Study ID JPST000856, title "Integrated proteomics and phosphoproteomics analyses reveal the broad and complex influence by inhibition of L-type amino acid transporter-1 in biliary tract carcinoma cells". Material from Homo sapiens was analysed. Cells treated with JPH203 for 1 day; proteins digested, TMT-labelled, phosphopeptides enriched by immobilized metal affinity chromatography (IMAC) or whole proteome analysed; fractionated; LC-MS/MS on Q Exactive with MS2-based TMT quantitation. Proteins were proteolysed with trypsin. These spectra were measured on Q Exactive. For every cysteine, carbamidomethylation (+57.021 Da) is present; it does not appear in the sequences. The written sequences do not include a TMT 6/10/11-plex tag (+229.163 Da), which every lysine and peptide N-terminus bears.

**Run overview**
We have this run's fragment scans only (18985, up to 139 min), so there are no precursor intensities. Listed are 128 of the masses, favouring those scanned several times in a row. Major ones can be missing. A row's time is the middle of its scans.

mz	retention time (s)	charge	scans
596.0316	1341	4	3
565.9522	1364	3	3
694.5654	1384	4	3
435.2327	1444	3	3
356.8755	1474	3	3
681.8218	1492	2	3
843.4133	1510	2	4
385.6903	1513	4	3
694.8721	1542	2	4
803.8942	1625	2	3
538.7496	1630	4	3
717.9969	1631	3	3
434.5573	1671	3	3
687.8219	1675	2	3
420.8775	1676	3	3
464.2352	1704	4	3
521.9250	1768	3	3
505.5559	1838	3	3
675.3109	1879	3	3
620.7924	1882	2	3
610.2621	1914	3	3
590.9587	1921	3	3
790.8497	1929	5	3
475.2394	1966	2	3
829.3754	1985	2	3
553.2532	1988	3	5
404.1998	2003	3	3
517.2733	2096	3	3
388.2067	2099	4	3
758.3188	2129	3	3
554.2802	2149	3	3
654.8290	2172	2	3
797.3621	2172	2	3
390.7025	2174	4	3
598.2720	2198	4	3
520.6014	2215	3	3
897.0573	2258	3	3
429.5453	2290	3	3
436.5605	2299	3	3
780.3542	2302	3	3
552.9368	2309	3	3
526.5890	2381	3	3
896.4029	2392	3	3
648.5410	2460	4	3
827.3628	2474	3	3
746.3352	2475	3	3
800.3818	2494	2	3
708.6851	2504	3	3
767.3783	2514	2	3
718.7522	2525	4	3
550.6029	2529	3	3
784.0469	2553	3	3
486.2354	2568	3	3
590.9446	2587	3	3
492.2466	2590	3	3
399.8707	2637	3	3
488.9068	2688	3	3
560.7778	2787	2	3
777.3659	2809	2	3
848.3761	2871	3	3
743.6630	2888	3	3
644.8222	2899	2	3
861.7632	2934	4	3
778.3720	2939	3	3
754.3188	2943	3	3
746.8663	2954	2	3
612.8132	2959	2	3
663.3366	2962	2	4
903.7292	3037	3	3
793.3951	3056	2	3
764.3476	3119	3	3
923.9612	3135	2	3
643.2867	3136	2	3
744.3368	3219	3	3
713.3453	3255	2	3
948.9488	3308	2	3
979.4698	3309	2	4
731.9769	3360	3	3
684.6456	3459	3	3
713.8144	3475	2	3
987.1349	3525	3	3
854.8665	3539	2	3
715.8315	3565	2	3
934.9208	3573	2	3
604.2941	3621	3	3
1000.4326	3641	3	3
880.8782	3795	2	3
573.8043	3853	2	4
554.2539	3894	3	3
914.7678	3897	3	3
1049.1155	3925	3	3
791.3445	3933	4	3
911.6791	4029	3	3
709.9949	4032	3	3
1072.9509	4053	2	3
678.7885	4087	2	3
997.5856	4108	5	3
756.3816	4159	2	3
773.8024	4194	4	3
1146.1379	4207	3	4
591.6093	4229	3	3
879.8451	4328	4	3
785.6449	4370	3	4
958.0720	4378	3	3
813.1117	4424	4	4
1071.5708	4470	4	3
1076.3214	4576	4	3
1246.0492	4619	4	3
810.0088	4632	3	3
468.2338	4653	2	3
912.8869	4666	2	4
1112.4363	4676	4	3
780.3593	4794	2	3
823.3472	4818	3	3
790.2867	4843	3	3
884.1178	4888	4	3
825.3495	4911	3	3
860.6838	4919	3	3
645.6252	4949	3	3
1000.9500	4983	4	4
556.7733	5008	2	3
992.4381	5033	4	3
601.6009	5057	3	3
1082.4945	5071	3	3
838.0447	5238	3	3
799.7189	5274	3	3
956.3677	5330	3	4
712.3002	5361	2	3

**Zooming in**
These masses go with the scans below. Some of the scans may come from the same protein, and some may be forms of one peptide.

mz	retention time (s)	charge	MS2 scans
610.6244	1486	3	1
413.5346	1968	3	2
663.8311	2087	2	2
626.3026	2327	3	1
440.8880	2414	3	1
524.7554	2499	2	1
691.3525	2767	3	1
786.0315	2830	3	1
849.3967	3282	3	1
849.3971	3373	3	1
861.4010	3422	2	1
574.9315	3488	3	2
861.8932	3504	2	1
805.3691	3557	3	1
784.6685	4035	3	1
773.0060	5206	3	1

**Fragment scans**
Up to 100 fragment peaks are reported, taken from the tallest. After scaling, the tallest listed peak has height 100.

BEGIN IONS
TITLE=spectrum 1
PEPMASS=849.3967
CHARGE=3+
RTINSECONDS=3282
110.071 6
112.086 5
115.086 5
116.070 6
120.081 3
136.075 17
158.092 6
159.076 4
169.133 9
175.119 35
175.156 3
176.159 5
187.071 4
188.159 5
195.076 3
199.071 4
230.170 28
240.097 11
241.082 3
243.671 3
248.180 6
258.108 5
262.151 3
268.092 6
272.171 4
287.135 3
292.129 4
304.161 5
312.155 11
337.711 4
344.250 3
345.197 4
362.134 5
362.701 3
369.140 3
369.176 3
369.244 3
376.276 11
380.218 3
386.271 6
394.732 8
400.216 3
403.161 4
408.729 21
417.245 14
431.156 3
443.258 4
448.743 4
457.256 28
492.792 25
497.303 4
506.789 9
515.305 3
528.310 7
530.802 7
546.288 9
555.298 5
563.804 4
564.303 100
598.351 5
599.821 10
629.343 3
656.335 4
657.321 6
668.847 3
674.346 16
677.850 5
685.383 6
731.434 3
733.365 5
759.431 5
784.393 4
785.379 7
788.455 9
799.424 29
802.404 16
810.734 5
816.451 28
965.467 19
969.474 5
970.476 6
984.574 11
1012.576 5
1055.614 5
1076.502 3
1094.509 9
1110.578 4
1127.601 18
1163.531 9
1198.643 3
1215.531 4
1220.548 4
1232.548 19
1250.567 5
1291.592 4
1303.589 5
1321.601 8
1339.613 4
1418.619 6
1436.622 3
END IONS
Fragment assignments:
- y1, 175.119
- y2, 304.161
- y3, 417.245
- y4, 546.288
- y5, 674.346
- y6, 802.404
- y7, 965.467
- y8, 1094.509
- b1, 386.271
- b5, 759.431
- b5^2, 380.218
- b6, 816.451
- b6^2, 408.729
- b7^2, 457.256
- b8, 1012.576
- b8^2, 506.789
- b9, 1127.601
- b9^2, 564.303
- b10, 1198.643
- b10^2, 599.821
- y1-NH3, 158.092
- y2-NH3, 287.135
- y3-NH3, 400.216
- y5-H2O, 656.335
- y5-NH3, 657.321
- y6-H2O, 784.393
- y6-NH3, 785.379
- y8-H2O, 1076.502
- y9-H3PO4, 1163.531
- y10-H3PO4, 1250.567
- y11-H3PO4, 1321.601
- y12-H3PO4, 1436.622
- b2-NH3, 497.303
- b3-NH3, 598.351
- b4-NH3, 685.383
- b6-NH3, 799.424
- b7-NH3^2, 448.743
- b9-NH3, 1110.578
- b9-H2O^2, 555.298
- b12-H3PO4^2, 677.850
- a5, 731.434
- a6, 788.455
- a8, 984.574
- int. AS, 159.076
- int. DA, 187.071
- int. QE-H2O, 240.097
- int. QE, 258.108
- int. YQ, 292.129
- int. PVD, 312.155
- int. GPVD, 369.176
- imm. R-NH3, 112.086
- imm. Y, 136.075
- whole tag, 230.170
Proposed peptide: RQTSGGPVDASS(+79.97)EYQQELER
Confidence: high, 95%
Close rivals: RQTSGGPVDAS(+79.97)SEYQQELER (very low, 5%)

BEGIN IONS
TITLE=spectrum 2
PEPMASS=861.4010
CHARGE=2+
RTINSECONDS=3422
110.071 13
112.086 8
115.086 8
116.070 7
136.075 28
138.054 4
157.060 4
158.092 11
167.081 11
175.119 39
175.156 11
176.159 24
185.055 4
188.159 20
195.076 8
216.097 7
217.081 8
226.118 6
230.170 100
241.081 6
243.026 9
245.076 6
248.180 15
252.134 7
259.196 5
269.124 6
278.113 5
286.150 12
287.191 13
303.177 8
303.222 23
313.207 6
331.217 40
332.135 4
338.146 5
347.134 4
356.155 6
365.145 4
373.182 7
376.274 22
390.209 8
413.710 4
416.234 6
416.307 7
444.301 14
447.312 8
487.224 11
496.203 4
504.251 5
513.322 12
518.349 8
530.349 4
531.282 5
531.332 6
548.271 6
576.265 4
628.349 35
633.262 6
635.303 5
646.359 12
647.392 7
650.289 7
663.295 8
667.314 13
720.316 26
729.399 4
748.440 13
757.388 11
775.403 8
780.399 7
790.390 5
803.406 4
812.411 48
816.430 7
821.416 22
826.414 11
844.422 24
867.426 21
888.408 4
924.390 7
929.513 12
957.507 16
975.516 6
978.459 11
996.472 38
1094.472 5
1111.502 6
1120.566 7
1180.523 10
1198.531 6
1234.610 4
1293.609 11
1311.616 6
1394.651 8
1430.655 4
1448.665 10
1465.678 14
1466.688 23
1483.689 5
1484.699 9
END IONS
Fragment assignments:
- y1, 175.119
- y2, 303.177
- y3, 390.209
- y4, 504.251
- y5, 667.314
- y6, 780.399
- y7, 867.426
- y8, 996.472
- y9, 1111.502
- b1, 331.217
- b2, 444.301
- y1-NH3, 158.092
- y2-NH3, 286.150
- y3-NH3, 373.182
- y4-NH3, 487.224
- y5-NH3, 650.289
- y8-H2O, 978.459
- y9-NH3, 1094.472
- y10-H3PO4, 1180.523
- y11-H3PO4, 1293.609
- b3-H3PO4, 513.322
- b4-H3PO4, 628.349
- b5-H3PO4, 757.388
- b6-H3PO4, 844.422
- b6-H2O, 924.390
- b7-H3PO4, 957.507
- b8-H3PO4, 1120.566
- b9-H3PO4, 1234.610
- a1, 303.222
- a2, 416.307
- prec-H3PO4^2, 812.411
- int. SQ, 216.097
- int. ES, 217.081
- int. DE, 245.076
- int. YN, 278.113
- int. YNS-H2O, 347.134
- int. YNS, 365.145
- imm. R-NH3, 112.086
- imm. Y, 136.075
- whole tag, 230.170
Proposed peptide: TLS(+79.97)DESIYNSQR
Confidence: very high, 98%
Close rivals: none

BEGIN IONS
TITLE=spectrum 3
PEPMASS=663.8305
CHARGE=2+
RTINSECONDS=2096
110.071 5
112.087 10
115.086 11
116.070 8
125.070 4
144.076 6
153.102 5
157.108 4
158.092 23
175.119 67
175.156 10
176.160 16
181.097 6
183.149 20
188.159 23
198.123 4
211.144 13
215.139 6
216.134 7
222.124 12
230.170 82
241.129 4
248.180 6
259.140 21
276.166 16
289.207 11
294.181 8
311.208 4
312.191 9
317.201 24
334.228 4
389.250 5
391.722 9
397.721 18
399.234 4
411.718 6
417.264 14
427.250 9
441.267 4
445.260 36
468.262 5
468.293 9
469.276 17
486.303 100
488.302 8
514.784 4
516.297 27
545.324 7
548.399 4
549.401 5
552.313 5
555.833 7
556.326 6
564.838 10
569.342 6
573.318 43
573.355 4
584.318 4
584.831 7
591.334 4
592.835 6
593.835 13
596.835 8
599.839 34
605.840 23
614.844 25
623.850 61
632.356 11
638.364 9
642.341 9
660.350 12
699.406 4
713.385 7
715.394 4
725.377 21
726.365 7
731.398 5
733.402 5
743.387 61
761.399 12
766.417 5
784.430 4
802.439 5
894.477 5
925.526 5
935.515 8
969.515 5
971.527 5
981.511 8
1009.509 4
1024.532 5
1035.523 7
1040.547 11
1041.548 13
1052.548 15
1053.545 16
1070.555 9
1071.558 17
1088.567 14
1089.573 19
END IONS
Fragment assignments:
- y1, 175.119
- y2, 276.166
- y3, 389.250
- y4, 486.303
- b1, 317.201
- b2, 445.260
- b3, 516.297
- b4, 573.318
- b5, 660.350
- y1-H2O, 157.108
- y1-NH3, 158.092
- y2-NH3, 259.140
- y4-H2O, 468.293
- y4-NH3, 469.276
- y5-H3PO4, 569.342
- y8-H3PO4, 784.430
- b2-H2O, 427.250
- b5-H2O, 642.341
- b6-H3PO4, 743.387
- a1, 289.207
- a2, 417.264
- a3, 488.302
- a4, 545.324
- a5, 632.356
- prec-H3PO4^2, 614.844
- int. PL-CO, 183.149
- int. PL, 211.144
- int. LT, 215.139
- int. PLT-H2O, 294.181
- int. PLT, 312.191
- imm. R-NH3, 112.087
- whole tag, 230.170
Proposed peptide: SQAGST(+79.97)PLTR
Confidence: high, 90%
Close rivals: none

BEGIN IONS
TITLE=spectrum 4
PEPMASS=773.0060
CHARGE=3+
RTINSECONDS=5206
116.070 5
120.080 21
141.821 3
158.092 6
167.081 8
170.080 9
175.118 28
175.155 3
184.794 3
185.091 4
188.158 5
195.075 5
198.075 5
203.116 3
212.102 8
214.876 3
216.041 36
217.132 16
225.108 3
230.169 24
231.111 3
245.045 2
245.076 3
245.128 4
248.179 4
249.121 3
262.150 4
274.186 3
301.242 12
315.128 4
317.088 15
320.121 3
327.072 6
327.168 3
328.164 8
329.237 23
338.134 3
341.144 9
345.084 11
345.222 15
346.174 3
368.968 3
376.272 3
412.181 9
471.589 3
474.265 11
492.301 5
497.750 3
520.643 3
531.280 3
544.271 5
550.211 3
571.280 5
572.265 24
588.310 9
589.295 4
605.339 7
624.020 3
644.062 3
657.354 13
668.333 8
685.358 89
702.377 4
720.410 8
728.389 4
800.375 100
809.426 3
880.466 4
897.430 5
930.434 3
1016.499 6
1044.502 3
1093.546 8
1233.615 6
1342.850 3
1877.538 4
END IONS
Fragment assignments:
- y1, 175.118
- y2, 274.186
- y3, 345.222
- y4, 474.265
- y5, 588.310
- b1, 329.237
- b2, 572.265
- b4, 800.375
- b5, 897.430
- b6, 1044.502
- y1-NH3, 158.092
- y5-NH3, 571.280
- y6-NH3, 668.333
- a1, 301.242
- a2, 544.271
- a3, 657.354
- a6, 1016.499
- int. PN, 212.102
- int. PF-CO, 217.132
- int. ED, 245.076
- int. PF, 245.128
- int. NEA, 315.128
- int. T(+79.97)Y-CO, 317.088
- int. T(+79.97)Y-H2O, 327.072
- int. PNE, 341.144
- int. T(+79.97)Y, 345.084
- int. PNEA, 412.181
- imm. F, 120.080
- imm. Y(ph), 216.041
- whole tag, 230.169
Proposed peptide: VY(+79.97)IDPFT(+79.97)YEDPNEAVR
Confidence: low, 45%
Close rivals: VY(+79.97)IDPFTY(+79.97)EDPNEAVR (low, 45%); VYIDPFT(+79.97)Y(+79.97)EDPNEAVR (very low, 5%)

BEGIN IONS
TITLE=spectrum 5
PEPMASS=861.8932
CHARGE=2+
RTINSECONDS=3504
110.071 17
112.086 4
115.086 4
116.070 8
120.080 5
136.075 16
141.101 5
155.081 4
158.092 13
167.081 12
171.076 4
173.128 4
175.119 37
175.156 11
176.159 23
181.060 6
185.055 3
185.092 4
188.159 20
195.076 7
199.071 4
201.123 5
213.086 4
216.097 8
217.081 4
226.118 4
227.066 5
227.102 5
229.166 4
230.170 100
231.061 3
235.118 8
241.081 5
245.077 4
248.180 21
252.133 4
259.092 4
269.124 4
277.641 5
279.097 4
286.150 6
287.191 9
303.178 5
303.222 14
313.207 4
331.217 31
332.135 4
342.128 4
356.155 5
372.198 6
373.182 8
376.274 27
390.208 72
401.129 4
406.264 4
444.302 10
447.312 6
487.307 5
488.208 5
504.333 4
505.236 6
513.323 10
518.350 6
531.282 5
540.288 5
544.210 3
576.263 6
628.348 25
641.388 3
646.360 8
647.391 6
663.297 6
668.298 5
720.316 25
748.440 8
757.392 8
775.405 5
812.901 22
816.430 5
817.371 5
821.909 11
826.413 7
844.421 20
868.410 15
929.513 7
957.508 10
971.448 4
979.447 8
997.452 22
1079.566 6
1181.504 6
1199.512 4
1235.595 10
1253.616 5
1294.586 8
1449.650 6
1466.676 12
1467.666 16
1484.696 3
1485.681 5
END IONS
Compared with scan 2, this peptide measures about 0.98 Da heavier. The peaks in common include scan 2's b1, b2, y1, y2 and y3. Shifted by that mass: that scan's y4 to 505.236.
Fragment assignments:
- y1, 175.119
- y2, 303.178
- y3, 390.208
- y4, 505.236
- b1, 331.217
- b2, 444.302
- b4, 646.360
- b5, 775.405
- y1-NH3, 158.092
- y2-NH3, 286.150
- y3-H2O, 372.198
- y3-NH3, 373.182
- y4-NH3, 488.208
- b3-H2O, 513.323
- b4-H2O, 628.348
- b5-H2O, 757.392
- b6-H2O, 844.421
- b7-H2O, 957.508
- a1, 303.222
- prec-H3PO4^2, 812.901
- imm. R-NH3, 112.086
- imm. Y, 136.075
- whole tag, 230.170
Proposed peptide: TLSDESIY(+79.97)N(+0.98)SQR
Confidence: high, 85%
Close rivals: none

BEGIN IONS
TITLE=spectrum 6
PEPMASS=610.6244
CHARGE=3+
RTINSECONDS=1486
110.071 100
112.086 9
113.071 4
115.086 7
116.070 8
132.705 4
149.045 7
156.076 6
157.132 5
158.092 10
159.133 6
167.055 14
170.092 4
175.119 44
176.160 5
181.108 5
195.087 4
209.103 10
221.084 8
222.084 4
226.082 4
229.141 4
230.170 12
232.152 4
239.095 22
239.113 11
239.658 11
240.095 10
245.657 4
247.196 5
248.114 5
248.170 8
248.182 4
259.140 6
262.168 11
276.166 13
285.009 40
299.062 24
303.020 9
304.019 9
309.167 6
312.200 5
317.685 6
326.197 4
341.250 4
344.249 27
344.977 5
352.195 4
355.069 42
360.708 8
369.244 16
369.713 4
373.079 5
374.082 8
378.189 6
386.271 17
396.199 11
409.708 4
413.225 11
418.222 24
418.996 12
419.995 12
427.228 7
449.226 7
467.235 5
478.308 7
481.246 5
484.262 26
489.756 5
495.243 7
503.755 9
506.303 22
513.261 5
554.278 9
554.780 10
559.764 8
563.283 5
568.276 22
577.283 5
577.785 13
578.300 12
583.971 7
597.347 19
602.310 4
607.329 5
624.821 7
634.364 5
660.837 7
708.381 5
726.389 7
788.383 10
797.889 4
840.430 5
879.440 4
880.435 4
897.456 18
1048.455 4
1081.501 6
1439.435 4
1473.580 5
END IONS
Fragment assignments:
- y1, 175.119
- y2, 276.166
- y3, 413.225
- y4, 484.262
- y5, 597.347
- y6, 726.389
- y7, 840.430
- y8, 897.456
- y8^2, 449.226
- b1, 386.271
- b2^2, 262.168
- b3^2, 326.197
- y1-NH3, 158.092
- y2-NH3, 259.140
- y3-NH3, 396.199
- y4-NH3, 467.235
- y6-H2O, 708.381
- y8-H2O, 879.440
- y10-H3PO4, 1081.501
- b2-NH3, 506.303
- b3-NH3, 634.364
- b3-NH3^2, 317.685
- b4-H3PO4^2, 360.708
- b5-H3PO4^2, 418.222
- b7-H3PO4^2, 503.755
- b8-H3PO4^2, 568.276
- b9-H3PO4^2, 624.821
- int. AH-CO, 181.108
- int. AH, 209.103
- int. HT, 239.113
- imm. H, 110.071
- imm. R-NH3, 112.086
- whole tag, 230.170
Proposed peptide: RHQS(+79.97)DGNEIAHTR
Confidence: very high, 99%
Close rivals: none

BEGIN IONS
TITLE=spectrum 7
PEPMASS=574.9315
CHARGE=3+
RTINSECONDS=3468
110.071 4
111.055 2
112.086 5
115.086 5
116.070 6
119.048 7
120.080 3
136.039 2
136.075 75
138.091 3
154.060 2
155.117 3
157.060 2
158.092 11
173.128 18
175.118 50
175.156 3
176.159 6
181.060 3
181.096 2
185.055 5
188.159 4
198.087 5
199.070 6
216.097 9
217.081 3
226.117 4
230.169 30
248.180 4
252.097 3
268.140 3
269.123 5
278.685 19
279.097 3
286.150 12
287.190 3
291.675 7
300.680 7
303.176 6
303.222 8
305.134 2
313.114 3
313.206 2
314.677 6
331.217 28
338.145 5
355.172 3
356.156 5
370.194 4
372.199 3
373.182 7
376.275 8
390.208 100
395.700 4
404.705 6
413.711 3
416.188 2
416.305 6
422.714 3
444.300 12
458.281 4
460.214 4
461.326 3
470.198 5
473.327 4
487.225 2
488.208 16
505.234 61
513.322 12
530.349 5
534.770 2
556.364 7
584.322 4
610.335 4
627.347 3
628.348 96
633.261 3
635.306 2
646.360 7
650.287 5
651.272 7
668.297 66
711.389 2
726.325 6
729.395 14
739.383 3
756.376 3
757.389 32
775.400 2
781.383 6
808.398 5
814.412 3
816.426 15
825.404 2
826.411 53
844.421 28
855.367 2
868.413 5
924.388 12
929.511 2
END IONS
The same neutral mass as scan 5, at another charge. A modification may sit on another residue here, which would move the fragments between the two sites. The peaks in common include scan 5's b1, b2, b4, b5, y1, y2, y3 and y4.
Fragment assignments:
- y1, 175.118
- y2, 303.176
- y3, 390.208
- y4, 505.234
- y5, 668.297
- y6, 781.383
- b1, 331.217
- b2, 444.300
- b4, 646.360
- b5, 775.400
- y1-NH3, 158.092
- y2-NH3, 286.150
- y3-H2O, 372.199
- y3-NH3, 373.182
- y4-H2O, 487.225
- y4-NH3, 488.208
- y5-H2O, 650.287
- y5-NH3, 651.272
- b3-H2O, 513.322
- b4-H2O, 628.348
- b5-H2O, 757.389
- b6-H3PO4, 844.421
- b6-H2O, 924.388
- a1, 303.222
- a2, 416.305
- int. SQ-H2O, 198.087
- int. SQ, 216.097
- int. YN(+0.98), 279.097
- imm. R-NH3, 112.086
- imm. Y, 136.075
- whole tag, 230.169
Proposed peptide: TLSDES(+79.97)IYN(+0.98)SQR
Confidence: high, 90%
Close rivals: none

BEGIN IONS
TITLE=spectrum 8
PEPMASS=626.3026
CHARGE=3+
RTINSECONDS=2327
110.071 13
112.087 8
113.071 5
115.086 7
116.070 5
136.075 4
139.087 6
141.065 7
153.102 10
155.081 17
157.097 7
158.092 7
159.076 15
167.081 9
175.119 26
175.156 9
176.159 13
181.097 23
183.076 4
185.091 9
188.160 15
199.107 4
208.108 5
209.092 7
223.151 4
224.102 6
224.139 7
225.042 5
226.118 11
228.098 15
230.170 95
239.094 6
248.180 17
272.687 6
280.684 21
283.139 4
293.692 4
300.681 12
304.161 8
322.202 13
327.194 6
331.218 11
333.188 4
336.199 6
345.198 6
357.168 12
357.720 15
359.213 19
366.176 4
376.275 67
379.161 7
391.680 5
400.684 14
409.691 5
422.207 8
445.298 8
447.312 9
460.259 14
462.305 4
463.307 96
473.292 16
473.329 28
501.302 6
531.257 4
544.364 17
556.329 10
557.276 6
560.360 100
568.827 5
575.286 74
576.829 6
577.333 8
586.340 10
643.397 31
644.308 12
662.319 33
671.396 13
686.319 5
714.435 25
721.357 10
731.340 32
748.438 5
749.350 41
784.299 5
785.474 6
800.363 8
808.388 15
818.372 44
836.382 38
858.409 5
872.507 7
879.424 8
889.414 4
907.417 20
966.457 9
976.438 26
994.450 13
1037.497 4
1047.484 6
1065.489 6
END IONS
Fragment assignments:
- y1, 376.275
- y2, 463.307
- y3, 560.360
- y3^2, 280.684
- b1, 359.213
- b2, 460.259
- b3, 575.286
- b4, 662.319
- b5, 749.350
- b6, 836.382
- b7, 907.417
- b8, 994.450
- b9, 1065.489
- y2-H2O, 445.298
- y2-H2O^2, 223.151
- y4-H3PO4, 643.397
- y4-H3PO4^2, 322.202
- y5-H3PO4, 714.435
- y5-H3PO4^2, 357.720
- y6-H3PO4, 785.474
- y7-H3PO4, 872.507
- b3-H2O, 557.276
- b4-H2O, 644.308
- b5-H2O, 731.340
- b6-H2O, 818.372
- b7-H2O, 889.414
- b8-H2O, 976.438
- b9-H2O, 1047.484
- a1, 331.218
- a5, 721.357
- a6, 808.388
- a7, 879.424
- a8, 966.457
- a9, 1037.497
- int. SA-H2O, 141.065
- int. PS-CO, 157.097
- int. SA, 159.076
- int. PS-H2O, 167.081
- int. PS, 185.091
- whole tag, 230.170
Proposed peptide: ETDSSSASAAT(+79.97)PSK
Confidence: very high, 99%
Close rivals: none

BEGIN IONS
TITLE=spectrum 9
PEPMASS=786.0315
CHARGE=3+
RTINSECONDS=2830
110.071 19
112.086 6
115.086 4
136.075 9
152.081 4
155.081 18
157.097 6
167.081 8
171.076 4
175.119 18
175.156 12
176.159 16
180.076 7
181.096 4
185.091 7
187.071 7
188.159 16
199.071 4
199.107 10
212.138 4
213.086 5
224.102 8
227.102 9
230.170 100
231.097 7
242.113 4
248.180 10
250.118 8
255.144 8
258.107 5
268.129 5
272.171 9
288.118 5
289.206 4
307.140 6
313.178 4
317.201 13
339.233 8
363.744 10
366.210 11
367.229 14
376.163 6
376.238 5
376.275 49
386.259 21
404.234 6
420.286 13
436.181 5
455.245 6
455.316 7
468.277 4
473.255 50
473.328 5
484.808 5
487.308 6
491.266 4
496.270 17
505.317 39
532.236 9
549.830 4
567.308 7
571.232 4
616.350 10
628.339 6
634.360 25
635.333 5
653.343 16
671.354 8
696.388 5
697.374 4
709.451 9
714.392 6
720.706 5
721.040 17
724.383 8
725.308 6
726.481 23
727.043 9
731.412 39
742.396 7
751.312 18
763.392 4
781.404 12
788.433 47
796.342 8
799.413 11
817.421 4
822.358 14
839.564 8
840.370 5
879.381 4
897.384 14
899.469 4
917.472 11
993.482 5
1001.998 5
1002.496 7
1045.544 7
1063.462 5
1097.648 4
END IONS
Fragment assignments:
- y1, 376.275
- y2, 505.317
- y3, 634.360
- y4, 731.412
- y4^2, 366.210
- y5, 788.433
- y6, 917.472
- b1, 317.201
- b2, 404.234
- b3, 571.232
- b6, 840.370
- b7, 897.384
- y2-H2O, 487.308
- y3-H2O, 616.350
- y4-NH3, 714.392
- y6-H2O, 899.469
- b3-H3PO4, 473.255
- b5-H3PO4, 671.354
- b6-H3PO4, 742.396
- b6-H2O, 822.358
- b7-H3PO4, 799.413
- b7-H2O, 879.381
- b9-H2O, 1063.462
- a1, 289.206
- a2, 376.238
- int. GPS-H2O, 224.102
- int. GPS, 242.113
- int. EGA, 258.107
- int. TEG, 288.118
- whole tag, 230.170
Proposed peptide: SSS(+79.97)PTAGPSTEGAEGPEEK
Confidence: high, 85%
Close rivals: none

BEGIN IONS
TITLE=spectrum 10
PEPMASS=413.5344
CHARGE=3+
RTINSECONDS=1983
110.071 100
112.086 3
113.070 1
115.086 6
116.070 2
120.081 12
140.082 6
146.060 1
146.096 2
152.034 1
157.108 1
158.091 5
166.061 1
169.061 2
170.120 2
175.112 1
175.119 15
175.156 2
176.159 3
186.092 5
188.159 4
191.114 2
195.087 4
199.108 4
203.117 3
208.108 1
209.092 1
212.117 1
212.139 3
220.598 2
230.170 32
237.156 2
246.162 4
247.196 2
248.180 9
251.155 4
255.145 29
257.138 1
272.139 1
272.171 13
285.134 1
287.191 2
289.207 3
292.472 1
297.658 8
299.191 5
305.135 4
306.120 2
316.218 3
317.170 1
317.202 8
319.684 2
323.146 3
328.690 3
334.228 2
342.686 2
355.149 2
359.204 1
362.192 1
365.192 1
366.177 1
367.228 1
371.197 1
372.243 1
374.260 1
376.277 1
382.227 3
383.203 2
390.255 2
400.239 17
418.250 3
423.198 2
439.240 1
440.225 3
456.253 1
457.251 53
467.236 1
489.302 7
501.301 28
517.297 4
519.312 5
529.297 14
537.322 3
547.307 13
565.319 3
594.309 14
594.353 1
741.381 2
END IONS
Fragment assignments:
- y1, 175.119
- y2, 272.171
- y4, 457.251
- y5, 594.309
- y5^2, 297.658
- y6, 741.381
- b1, 317.202
- y1-H2O, 157.108
- y1-NH3, 158.091
- y2-NH3, 255.145
- y3-NH3, 383.203
- y4-H2O, 439.240
- y4-NH3, 440.225
- b2-H3PO4, 400.239
- b3-H3PO4, 547.307
- b4-H3PO4^2, 342.686
- a1, 289.207
- int. HG, 195.087
- int. FH-CO, 257.138
- int. FH, 285.134
- int. HGQ, 323.146
- imm. H, 110.071
- imm. R-NH3, 112.086
- imm. F, 120.081
- whole tag, 230.170
Proposed peptide: ST(+79.97)FHGQPR
Confidence: high, 85%
Close rivals: S(+79.97)TFHGQPR (very low, 15%)

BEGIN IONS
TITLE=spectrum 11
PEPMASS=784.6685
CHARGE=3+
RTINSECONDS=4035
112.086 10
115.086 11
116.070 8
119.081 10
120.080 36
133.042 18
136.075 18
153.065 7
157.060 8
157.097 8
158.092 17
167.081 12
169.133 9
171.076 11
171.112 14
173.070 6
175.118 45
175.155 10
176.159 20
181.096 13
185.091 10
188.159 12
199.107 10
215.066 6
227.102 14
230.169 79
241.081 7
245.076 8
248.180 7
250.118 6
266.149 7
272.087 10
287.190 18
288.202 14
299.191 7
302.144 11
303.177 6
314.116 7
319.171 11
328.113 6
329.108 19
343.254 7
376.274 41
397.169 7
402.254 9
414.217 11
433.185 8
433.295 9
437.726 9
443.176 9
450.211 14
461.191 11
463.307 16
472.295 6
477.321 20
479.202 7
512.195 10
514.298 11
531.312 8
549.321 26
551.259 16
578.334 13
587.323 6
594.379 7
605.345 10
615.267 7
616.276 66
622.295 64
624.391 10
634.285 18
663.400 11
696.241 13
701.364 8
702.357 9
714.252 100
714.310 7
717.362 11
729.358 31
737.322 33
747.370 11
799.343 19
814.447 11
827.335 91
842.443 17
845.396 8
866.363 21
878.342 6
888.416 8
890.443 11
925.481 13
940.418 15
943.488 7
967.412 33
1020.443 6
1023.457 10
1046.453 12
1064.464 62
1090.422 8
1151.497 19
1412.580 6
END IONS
Fragment assignments:
- y1, 175.118
- y3, 319.171
- y4, 450.211
- y5, 551.259
- y6, 622.295
- y7, 737.322
- y8, 866.363
- y9, 967.412
- y10, 1064.464
- y11, 1151.497
- y13, 1412.580
- b1, 397.169
- b2, 512.195
- b4, 714.252
- b5, 827.335
- b6, 940.418
- y1-NH3, 158.092
- y3-NH3, 302.144
- y4-NH3, 433.185
- y10-H2O, 1046.453
- b2-H3PO4, 414.217
- b4-H3PO4, 616.276
- b4-H2O, 696.241
- b5-H3PO4, 729.358
- b6-H3PO4, 842.443
- b7-H3PO4, 943.488
- b7-H2O, 1023.457
- a5, 799.343
- int. SP-CO, 157.097
- int. SP-H2O, 167.081
- int. PT-CO, 171.112
- int. PT-H2O, 181.096
- int. SP, 185.091
- int. PT, 199.107
- int. ED, 245.076
- int. PTED, 443.176
- imm. R-NH3, 112.086
- imm. C(cam), 133.042
- whole tag, 230.169
Proposed peptide: S(+79.97)DSDLLTCSPTEDATMGSR
Confidence: very high, 98%
Close rivals: none

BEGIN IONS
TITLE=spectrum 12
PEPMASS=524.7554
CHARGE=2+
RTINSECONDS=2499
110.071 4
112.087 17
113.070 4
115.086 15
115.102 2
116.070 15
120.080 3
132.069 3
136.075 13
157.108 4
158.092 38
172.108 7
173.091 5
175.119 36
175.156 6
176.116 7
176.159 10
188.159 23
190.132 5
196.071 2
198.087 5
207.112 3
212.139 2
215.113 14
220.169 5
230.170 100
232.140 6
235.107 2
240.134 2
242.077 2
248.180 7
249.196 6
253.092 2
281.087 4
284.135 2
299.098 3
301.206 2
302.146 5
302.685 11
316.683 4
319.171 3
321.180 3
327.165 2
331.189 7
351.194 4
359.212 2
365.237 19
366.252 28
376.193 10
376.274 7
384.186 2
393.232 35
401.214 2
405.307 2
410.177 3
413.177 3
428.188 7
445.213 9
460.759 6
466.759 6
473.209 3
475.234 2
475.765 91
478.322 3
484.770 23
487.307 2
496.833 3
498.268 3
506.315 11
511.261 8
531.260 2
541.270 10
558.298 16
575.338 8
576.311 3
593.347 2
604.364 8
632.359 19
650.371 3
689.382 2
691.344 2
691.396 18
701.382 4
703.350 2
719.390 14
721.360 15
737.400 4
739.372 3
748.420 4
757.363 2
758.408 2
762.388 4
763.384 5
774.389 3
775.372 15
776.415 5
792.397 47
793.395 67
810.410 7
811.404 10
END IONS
Fragment assignments:
- y1, 175.119
- y2, 232.140
- y3, 319.171
- y4, 376.193
- b1, 393.232
- b2, 506.315
- y1-H2O, 157.108
- y1-NH3, 158.092
- y2-NH3, 215.113
- y3-NH3, 302.146
- y5-H3PO4, 445.213
- y6-H3PO4, 558.298
- b3-H3PO4, 575.338
- b4-H3PO4, 632.359
- b5-H3PO4, 719.390
- b6-H3PO4, 776.415
- a1, 365.237
- a2, 478.322
- prec-H3PO4^2, 475.765
- imm. R-NH3, 112.087
- imm. Y, 136.075
- whole tag, 230.170
Proposed peptide: YLS(+79.97)GSGR
Confidence: very high, 99%
Close rivals: none

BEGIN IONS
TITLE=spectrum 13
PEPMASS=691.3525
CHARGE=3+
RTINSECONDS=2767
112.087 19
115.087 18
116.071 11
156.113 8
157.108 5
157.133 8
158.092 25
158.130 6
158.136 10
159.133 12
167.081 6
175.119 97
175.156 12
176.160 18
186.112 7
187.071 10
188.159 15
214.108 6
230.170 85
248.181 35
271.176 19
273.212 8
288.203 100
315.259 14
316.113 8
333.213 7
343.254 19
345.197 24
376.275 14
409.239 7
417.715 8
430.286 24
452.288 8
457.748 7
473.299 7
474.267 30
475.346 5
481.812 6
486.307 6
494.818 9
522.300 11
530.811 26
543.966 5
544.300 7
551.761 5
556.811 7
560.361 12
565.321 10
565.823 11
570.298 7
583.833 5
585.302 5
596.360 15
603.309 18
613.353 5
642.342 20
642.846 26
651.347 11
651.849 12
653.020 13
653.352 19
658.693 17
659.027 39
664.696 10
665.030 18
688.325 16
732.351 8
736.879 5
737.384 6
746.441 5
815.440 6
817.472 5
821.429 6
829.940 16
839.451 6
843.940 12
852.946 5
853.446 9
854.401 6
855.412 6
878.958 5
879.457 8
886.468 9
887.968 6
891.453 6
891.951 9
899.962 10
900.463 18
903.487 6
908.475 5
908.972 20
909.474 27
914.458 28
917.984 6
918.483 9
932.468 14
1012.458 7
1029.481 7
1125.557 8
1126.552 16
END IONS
Fragment assignments:
- y1, 175.119
- y2, 288.203
- y4, 474.267
- y5, 603.309
- y6, 732.351
- b1, 345.197
- b4^2, 473.299
- b5^2, 530.811
- y1-H2O, 157.108
- y1-NH3, 158.092
- y2-NH3, 271.176
- y5-H2O, 585.302
- y8-H3PO4, 914.458
- y9-H3PO4, 1029.481
- y12-H3PO4^2, 815.440
- b5-NH3^2, 522.300
- b6-H3PO4^2, 565.321
- b11-H3PO4^2, 843.940
- prec-H3PO4^3, 658.693
- int. EEG, 316.113
- imm. R-NH3, 112.087
- whole tag, 230.170
- b6-H3PO4^2 M+1, 565.823
Proposed peptide: DSKRDS(+79.97)LEEGELR
Confidence: very high, 99%
Close rivals: none

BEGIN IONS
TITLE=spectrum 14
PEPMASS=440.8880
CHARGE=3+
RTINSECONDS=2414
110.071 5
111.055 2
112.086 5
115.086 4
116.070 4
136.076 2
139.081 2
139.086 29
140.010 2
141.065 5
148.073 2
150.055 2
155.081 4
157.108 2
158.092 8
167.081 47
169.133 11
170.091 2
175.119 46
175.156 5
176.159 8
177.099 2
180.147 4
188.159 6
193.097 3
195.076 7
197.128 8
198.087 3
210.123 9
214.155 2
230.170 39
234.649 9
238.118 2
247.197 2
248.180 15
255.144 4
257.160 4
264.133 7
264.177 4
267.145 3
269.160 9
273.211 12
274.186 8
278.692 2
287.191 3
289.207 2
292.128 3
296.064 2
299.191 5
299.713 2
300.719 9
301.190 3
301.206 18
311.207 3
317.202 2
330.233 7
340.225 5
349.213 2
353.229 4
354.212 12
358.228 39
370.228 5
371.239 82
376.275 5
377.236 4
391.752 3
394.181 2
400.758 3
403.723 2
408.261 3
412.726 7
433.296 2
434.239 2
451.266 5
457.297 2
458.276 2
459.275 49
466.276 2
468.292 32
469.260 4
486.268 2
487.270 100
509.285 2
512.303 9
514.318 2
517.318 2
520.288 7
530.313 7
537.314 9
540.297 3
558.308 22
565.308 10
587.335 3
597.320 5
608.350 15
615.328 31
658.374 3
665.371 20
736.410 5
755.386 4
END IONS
Fragment assignments:
- y1, 175.119
- y2, 274.186
- y3, 371.239
- y4, 468.292
- y4^2, 234.649
- b1, 301.206
- b2, 358.228
- b3, 487.270
- b4, 558.308
- b5, 615.328
- y1-H2O, 157.108
- y1-NH3, 158.092
- y2-NH3, 257.160
- y3-H2O, 353.229
- y3-NH3, 354.212
- y4-NH3, 451.266
- y5-H3PO4, 537.314
- y5-H3PO4^2, 269.160
- y6-H3PO4, 608.350
- y7-H3PO4, 665.371
- y8-H3PO4, 736.410
- b3-H2O, 469.260
- b4-H2O, 540.297
- b5-H2O, 597.320
- b7-H3PO4, 755.386
- a1, 273.211
- a2, 330.233
- a3, 459.275
- a4, 530.313
- a5, 587.335
- int. PV-CO, 169.133
- int. PV, 197.128
- int. GAS(+79.97), 296.064
- imm. R-NH3, 112.086
- whole tag, 230.170
Proposed peptide: AGEAGAS(+79.97)PPVR
Confidence: very high, 99%
Close rivals: none

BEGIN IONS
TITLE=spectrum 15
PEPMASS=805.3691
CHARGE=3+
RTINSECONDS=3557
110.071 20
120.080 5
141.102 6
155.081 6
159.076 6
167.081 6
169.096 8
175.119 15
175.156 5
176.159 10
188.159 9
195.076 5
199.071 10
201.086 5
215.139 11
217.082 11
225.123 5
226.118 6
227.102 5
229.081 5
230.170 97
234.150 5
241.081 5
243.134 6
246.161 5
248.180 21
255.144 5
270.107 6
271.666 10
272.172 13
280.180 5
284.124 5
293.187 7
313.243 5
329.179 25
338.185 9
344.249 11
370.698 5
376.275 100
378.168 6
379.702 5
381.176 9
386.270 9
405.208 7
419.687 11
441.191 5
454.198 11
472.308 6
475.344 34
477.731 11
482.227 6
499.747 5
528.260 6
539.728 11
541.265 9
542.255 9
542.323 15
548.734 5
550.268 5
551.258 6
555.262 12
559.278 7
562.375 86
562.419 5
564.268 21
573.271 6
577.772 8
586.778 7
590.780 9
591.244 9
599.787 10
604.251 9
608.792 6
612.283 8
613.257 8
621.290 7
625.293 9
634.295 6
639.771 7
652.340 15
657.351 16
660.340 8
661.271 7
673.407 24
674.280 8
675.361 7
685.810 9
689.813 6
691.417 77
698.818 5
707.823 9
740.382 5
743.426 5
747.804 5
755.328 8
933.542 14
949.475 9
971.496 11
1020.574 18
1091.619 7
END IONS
Fragment assignments:
- y1, 376.275
- y2, 475.344
- y3, 562.375
- y4, 691.417
- y6, 933.542
- y7, 1020.574
- y8, 1091.619
- b1, 386.270
- b4, 755.328
- b4^2, 378.168
- y4-H2O, 673.407
- b3-H3PO4, 542.323
- b3-H3PO4^2, 271.666
- b4-H3PO4, 657.351
- b4-H3PO4^2, 329.179
- b5-H3PO4^2, 379.702
- b5-H2O^2, 419.687
- b8-H3PO4^2, 548.734
- b9-H3PO4^2, 613.257
- whole tag, 230.170
Proposed peptide: RSS(+79.97)DTS(+79.97)GNEASEIESVK
Confidence: very low, 30%
Close rivals: RS(+79.97)SDTS(+79.97)GNEASEIESVK (very low, 25%); RSS(+79.97)DT(+79.97)SGNEASEIESVK (very low, 20%); RS(+79.97)SDT(+79.97)SGNEASEIESVK (very low, 20%)

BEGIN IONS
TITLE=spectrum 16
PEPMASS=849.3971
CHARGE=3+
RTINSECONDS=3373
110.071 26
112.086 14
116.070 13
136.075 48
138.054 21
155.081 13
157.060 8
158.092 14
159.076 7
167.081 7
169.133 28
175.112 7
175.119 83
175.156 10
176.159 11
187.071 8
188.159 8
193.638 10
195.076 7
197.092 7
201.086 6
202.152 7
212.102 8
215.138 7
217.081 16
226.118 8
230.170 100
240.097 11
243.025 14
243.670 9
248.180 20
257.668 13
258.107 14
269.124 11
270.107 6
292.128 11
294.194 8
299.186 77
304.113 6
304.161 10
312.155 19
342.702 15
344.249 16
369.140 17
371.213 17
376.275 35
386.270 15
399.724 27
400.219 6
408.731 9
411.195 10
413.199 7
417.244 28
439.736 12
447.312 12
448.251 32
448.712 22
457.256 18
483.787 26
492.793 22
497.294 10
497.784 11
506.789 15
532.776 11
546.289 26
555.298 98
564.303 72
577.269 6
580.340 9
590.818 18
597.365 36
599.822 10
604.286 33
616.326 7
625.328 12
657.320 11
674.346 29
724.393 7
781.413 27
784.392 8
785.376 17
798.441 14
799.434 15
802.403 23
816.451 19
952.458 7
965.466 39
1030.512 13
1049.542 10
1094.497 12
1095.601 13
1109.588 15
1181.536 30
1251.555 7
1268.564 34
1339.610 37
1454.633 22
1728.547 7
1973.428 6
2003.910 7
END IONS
The same precursor as scan 1, but 2 min later. A modification may sit on another residue here, which would move the fragments between the two sites. Recurring here: scan 1's b1, y1, y2, y3, y4, y5, y6 and y7.
Fragment assignments:
- y1, 175.119
- y2, 304.161
- y3, 417.244
- y4, 546.289
- y5, 674.346
- y6, 802.403
- y7, 965.466
- y9, 1181.536
- y10, 1268.564
- y11, 1339.610
- y12, 1454.633
- b1, 386.270
- b1^2, 193.638
- b2^2, 257.668
- b6^2, 448.712
- b9^2, 604.286
- y1-NH3, 158.092
- y3-NH3, 400.219
- y5-NH3, 657.320
- y6-H2O, 784.392
- y6-NH3, 785.376
- y10-NH3, 1251.555
- b3-H3PO4, 597.365
- b3-H3PO4^2, 299.186
- b4-H3PO4^2, 342.702
- b5-H3PO4^2, 371.213
- b5-H2O^2, 411.195
- b6-H3PO4, 798.441
- b6-H3PO4^2, 399.724
- b7-H3PO4^2, 448.251
- b8-H3PO4^2, 497.784
- b9-H3PO4, 1109.588
- b9-H3PO4^2, 555.298
- b10-H3PO4^2, 590.818
- int. GP, 155.081
- int. AS, 159.076
- int. DA, 187.071
- int. GGP, 212.102
- int. SE, 217.081
- int. QE-H2O, 240.097
- int. QE, 258.107
- int. YQ, 292.128
- int. SSE, 304.113
- int. PVD, 312.155
- imm. R-NH3, 112.086
- imm. Y, 136.075
- whole tag, 230.170
Proposed peptide: RQT(+79.97)SGGPVDASSEYQQELER
Confidence: high, 95%
Close rivals: none

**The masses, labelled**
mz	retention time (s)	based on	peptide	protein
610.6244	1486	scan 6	RHQS(+79.97)DGNEIAHTR	SIPA1L1
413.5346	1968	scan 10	ST(+79.97)FHGQPR (site uncertain)	MARK3
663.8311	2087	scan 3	SQAGST(+79.97)PLTR	SIPA1L1
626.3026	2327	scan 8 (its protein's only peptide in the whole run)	ETDSSSASAAT(+79.97)PSK	USP14 (rests on one peptide)
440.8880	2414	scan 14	AGEAGAS(+79.97)PPVR	SNTB2
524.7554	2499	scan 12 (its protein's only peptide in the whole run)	YLS(+79.97)GSGR	ARFGEF2 (rests on one peptide)
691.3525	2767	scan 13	DSKRDS(+79.97)LEEGELR	CDK11A (or a close relative)
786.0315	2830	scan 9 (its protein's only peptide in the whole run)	SSS(+79.97)PTAGPSTEGAEGPEEK	KDM2B (rests on one peptide)
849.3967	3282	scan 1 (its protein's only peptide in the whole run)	RQTSGGPVDASS(+79.97)EYQQELER (site uncertain)	ATP5PF (rests on one peptide)
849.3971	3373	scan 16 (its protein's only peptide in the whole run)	RQT(+79.97)SGGPVDASSEYQQELER	ATP5PF (rests on one peptide)
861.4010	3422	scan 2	TLS(+79.97)DESIYNSQR	SIPA1L1
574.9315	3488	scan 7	TLSDES(+79.97)IYN(+0.98)SQR	SIPA1L1
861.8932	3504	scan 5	TLSDESIY(+79.97)N(+0.98)SQR	SIPA1L1
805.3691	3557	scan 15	RSS(+79.97)DTS(+79.97)GNEASEIESVK (site uncertain)	CENPU
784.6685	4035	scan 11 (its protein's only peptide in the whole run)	S(+79.97)DSDLLTCSPTEDATMGSR	ANKS1A (rests on one peptide)
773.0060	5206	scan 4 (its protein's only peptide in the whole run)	VY(+79.97)IDPFT(+79.97)YEDPNEAVR (site uncertain)	EPHB3 (or a close relative) (rests on one peptide)

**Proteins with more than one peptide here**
- Scans 2, 3, 5, 6 and 7: 3 peptides of Signal-induced proliferation-associated 1-like protein 1 (SIPA1L1, O43166). These scans cover residues 1400-1409, 1505-1517 and 1583-1594 of its 1804 residues.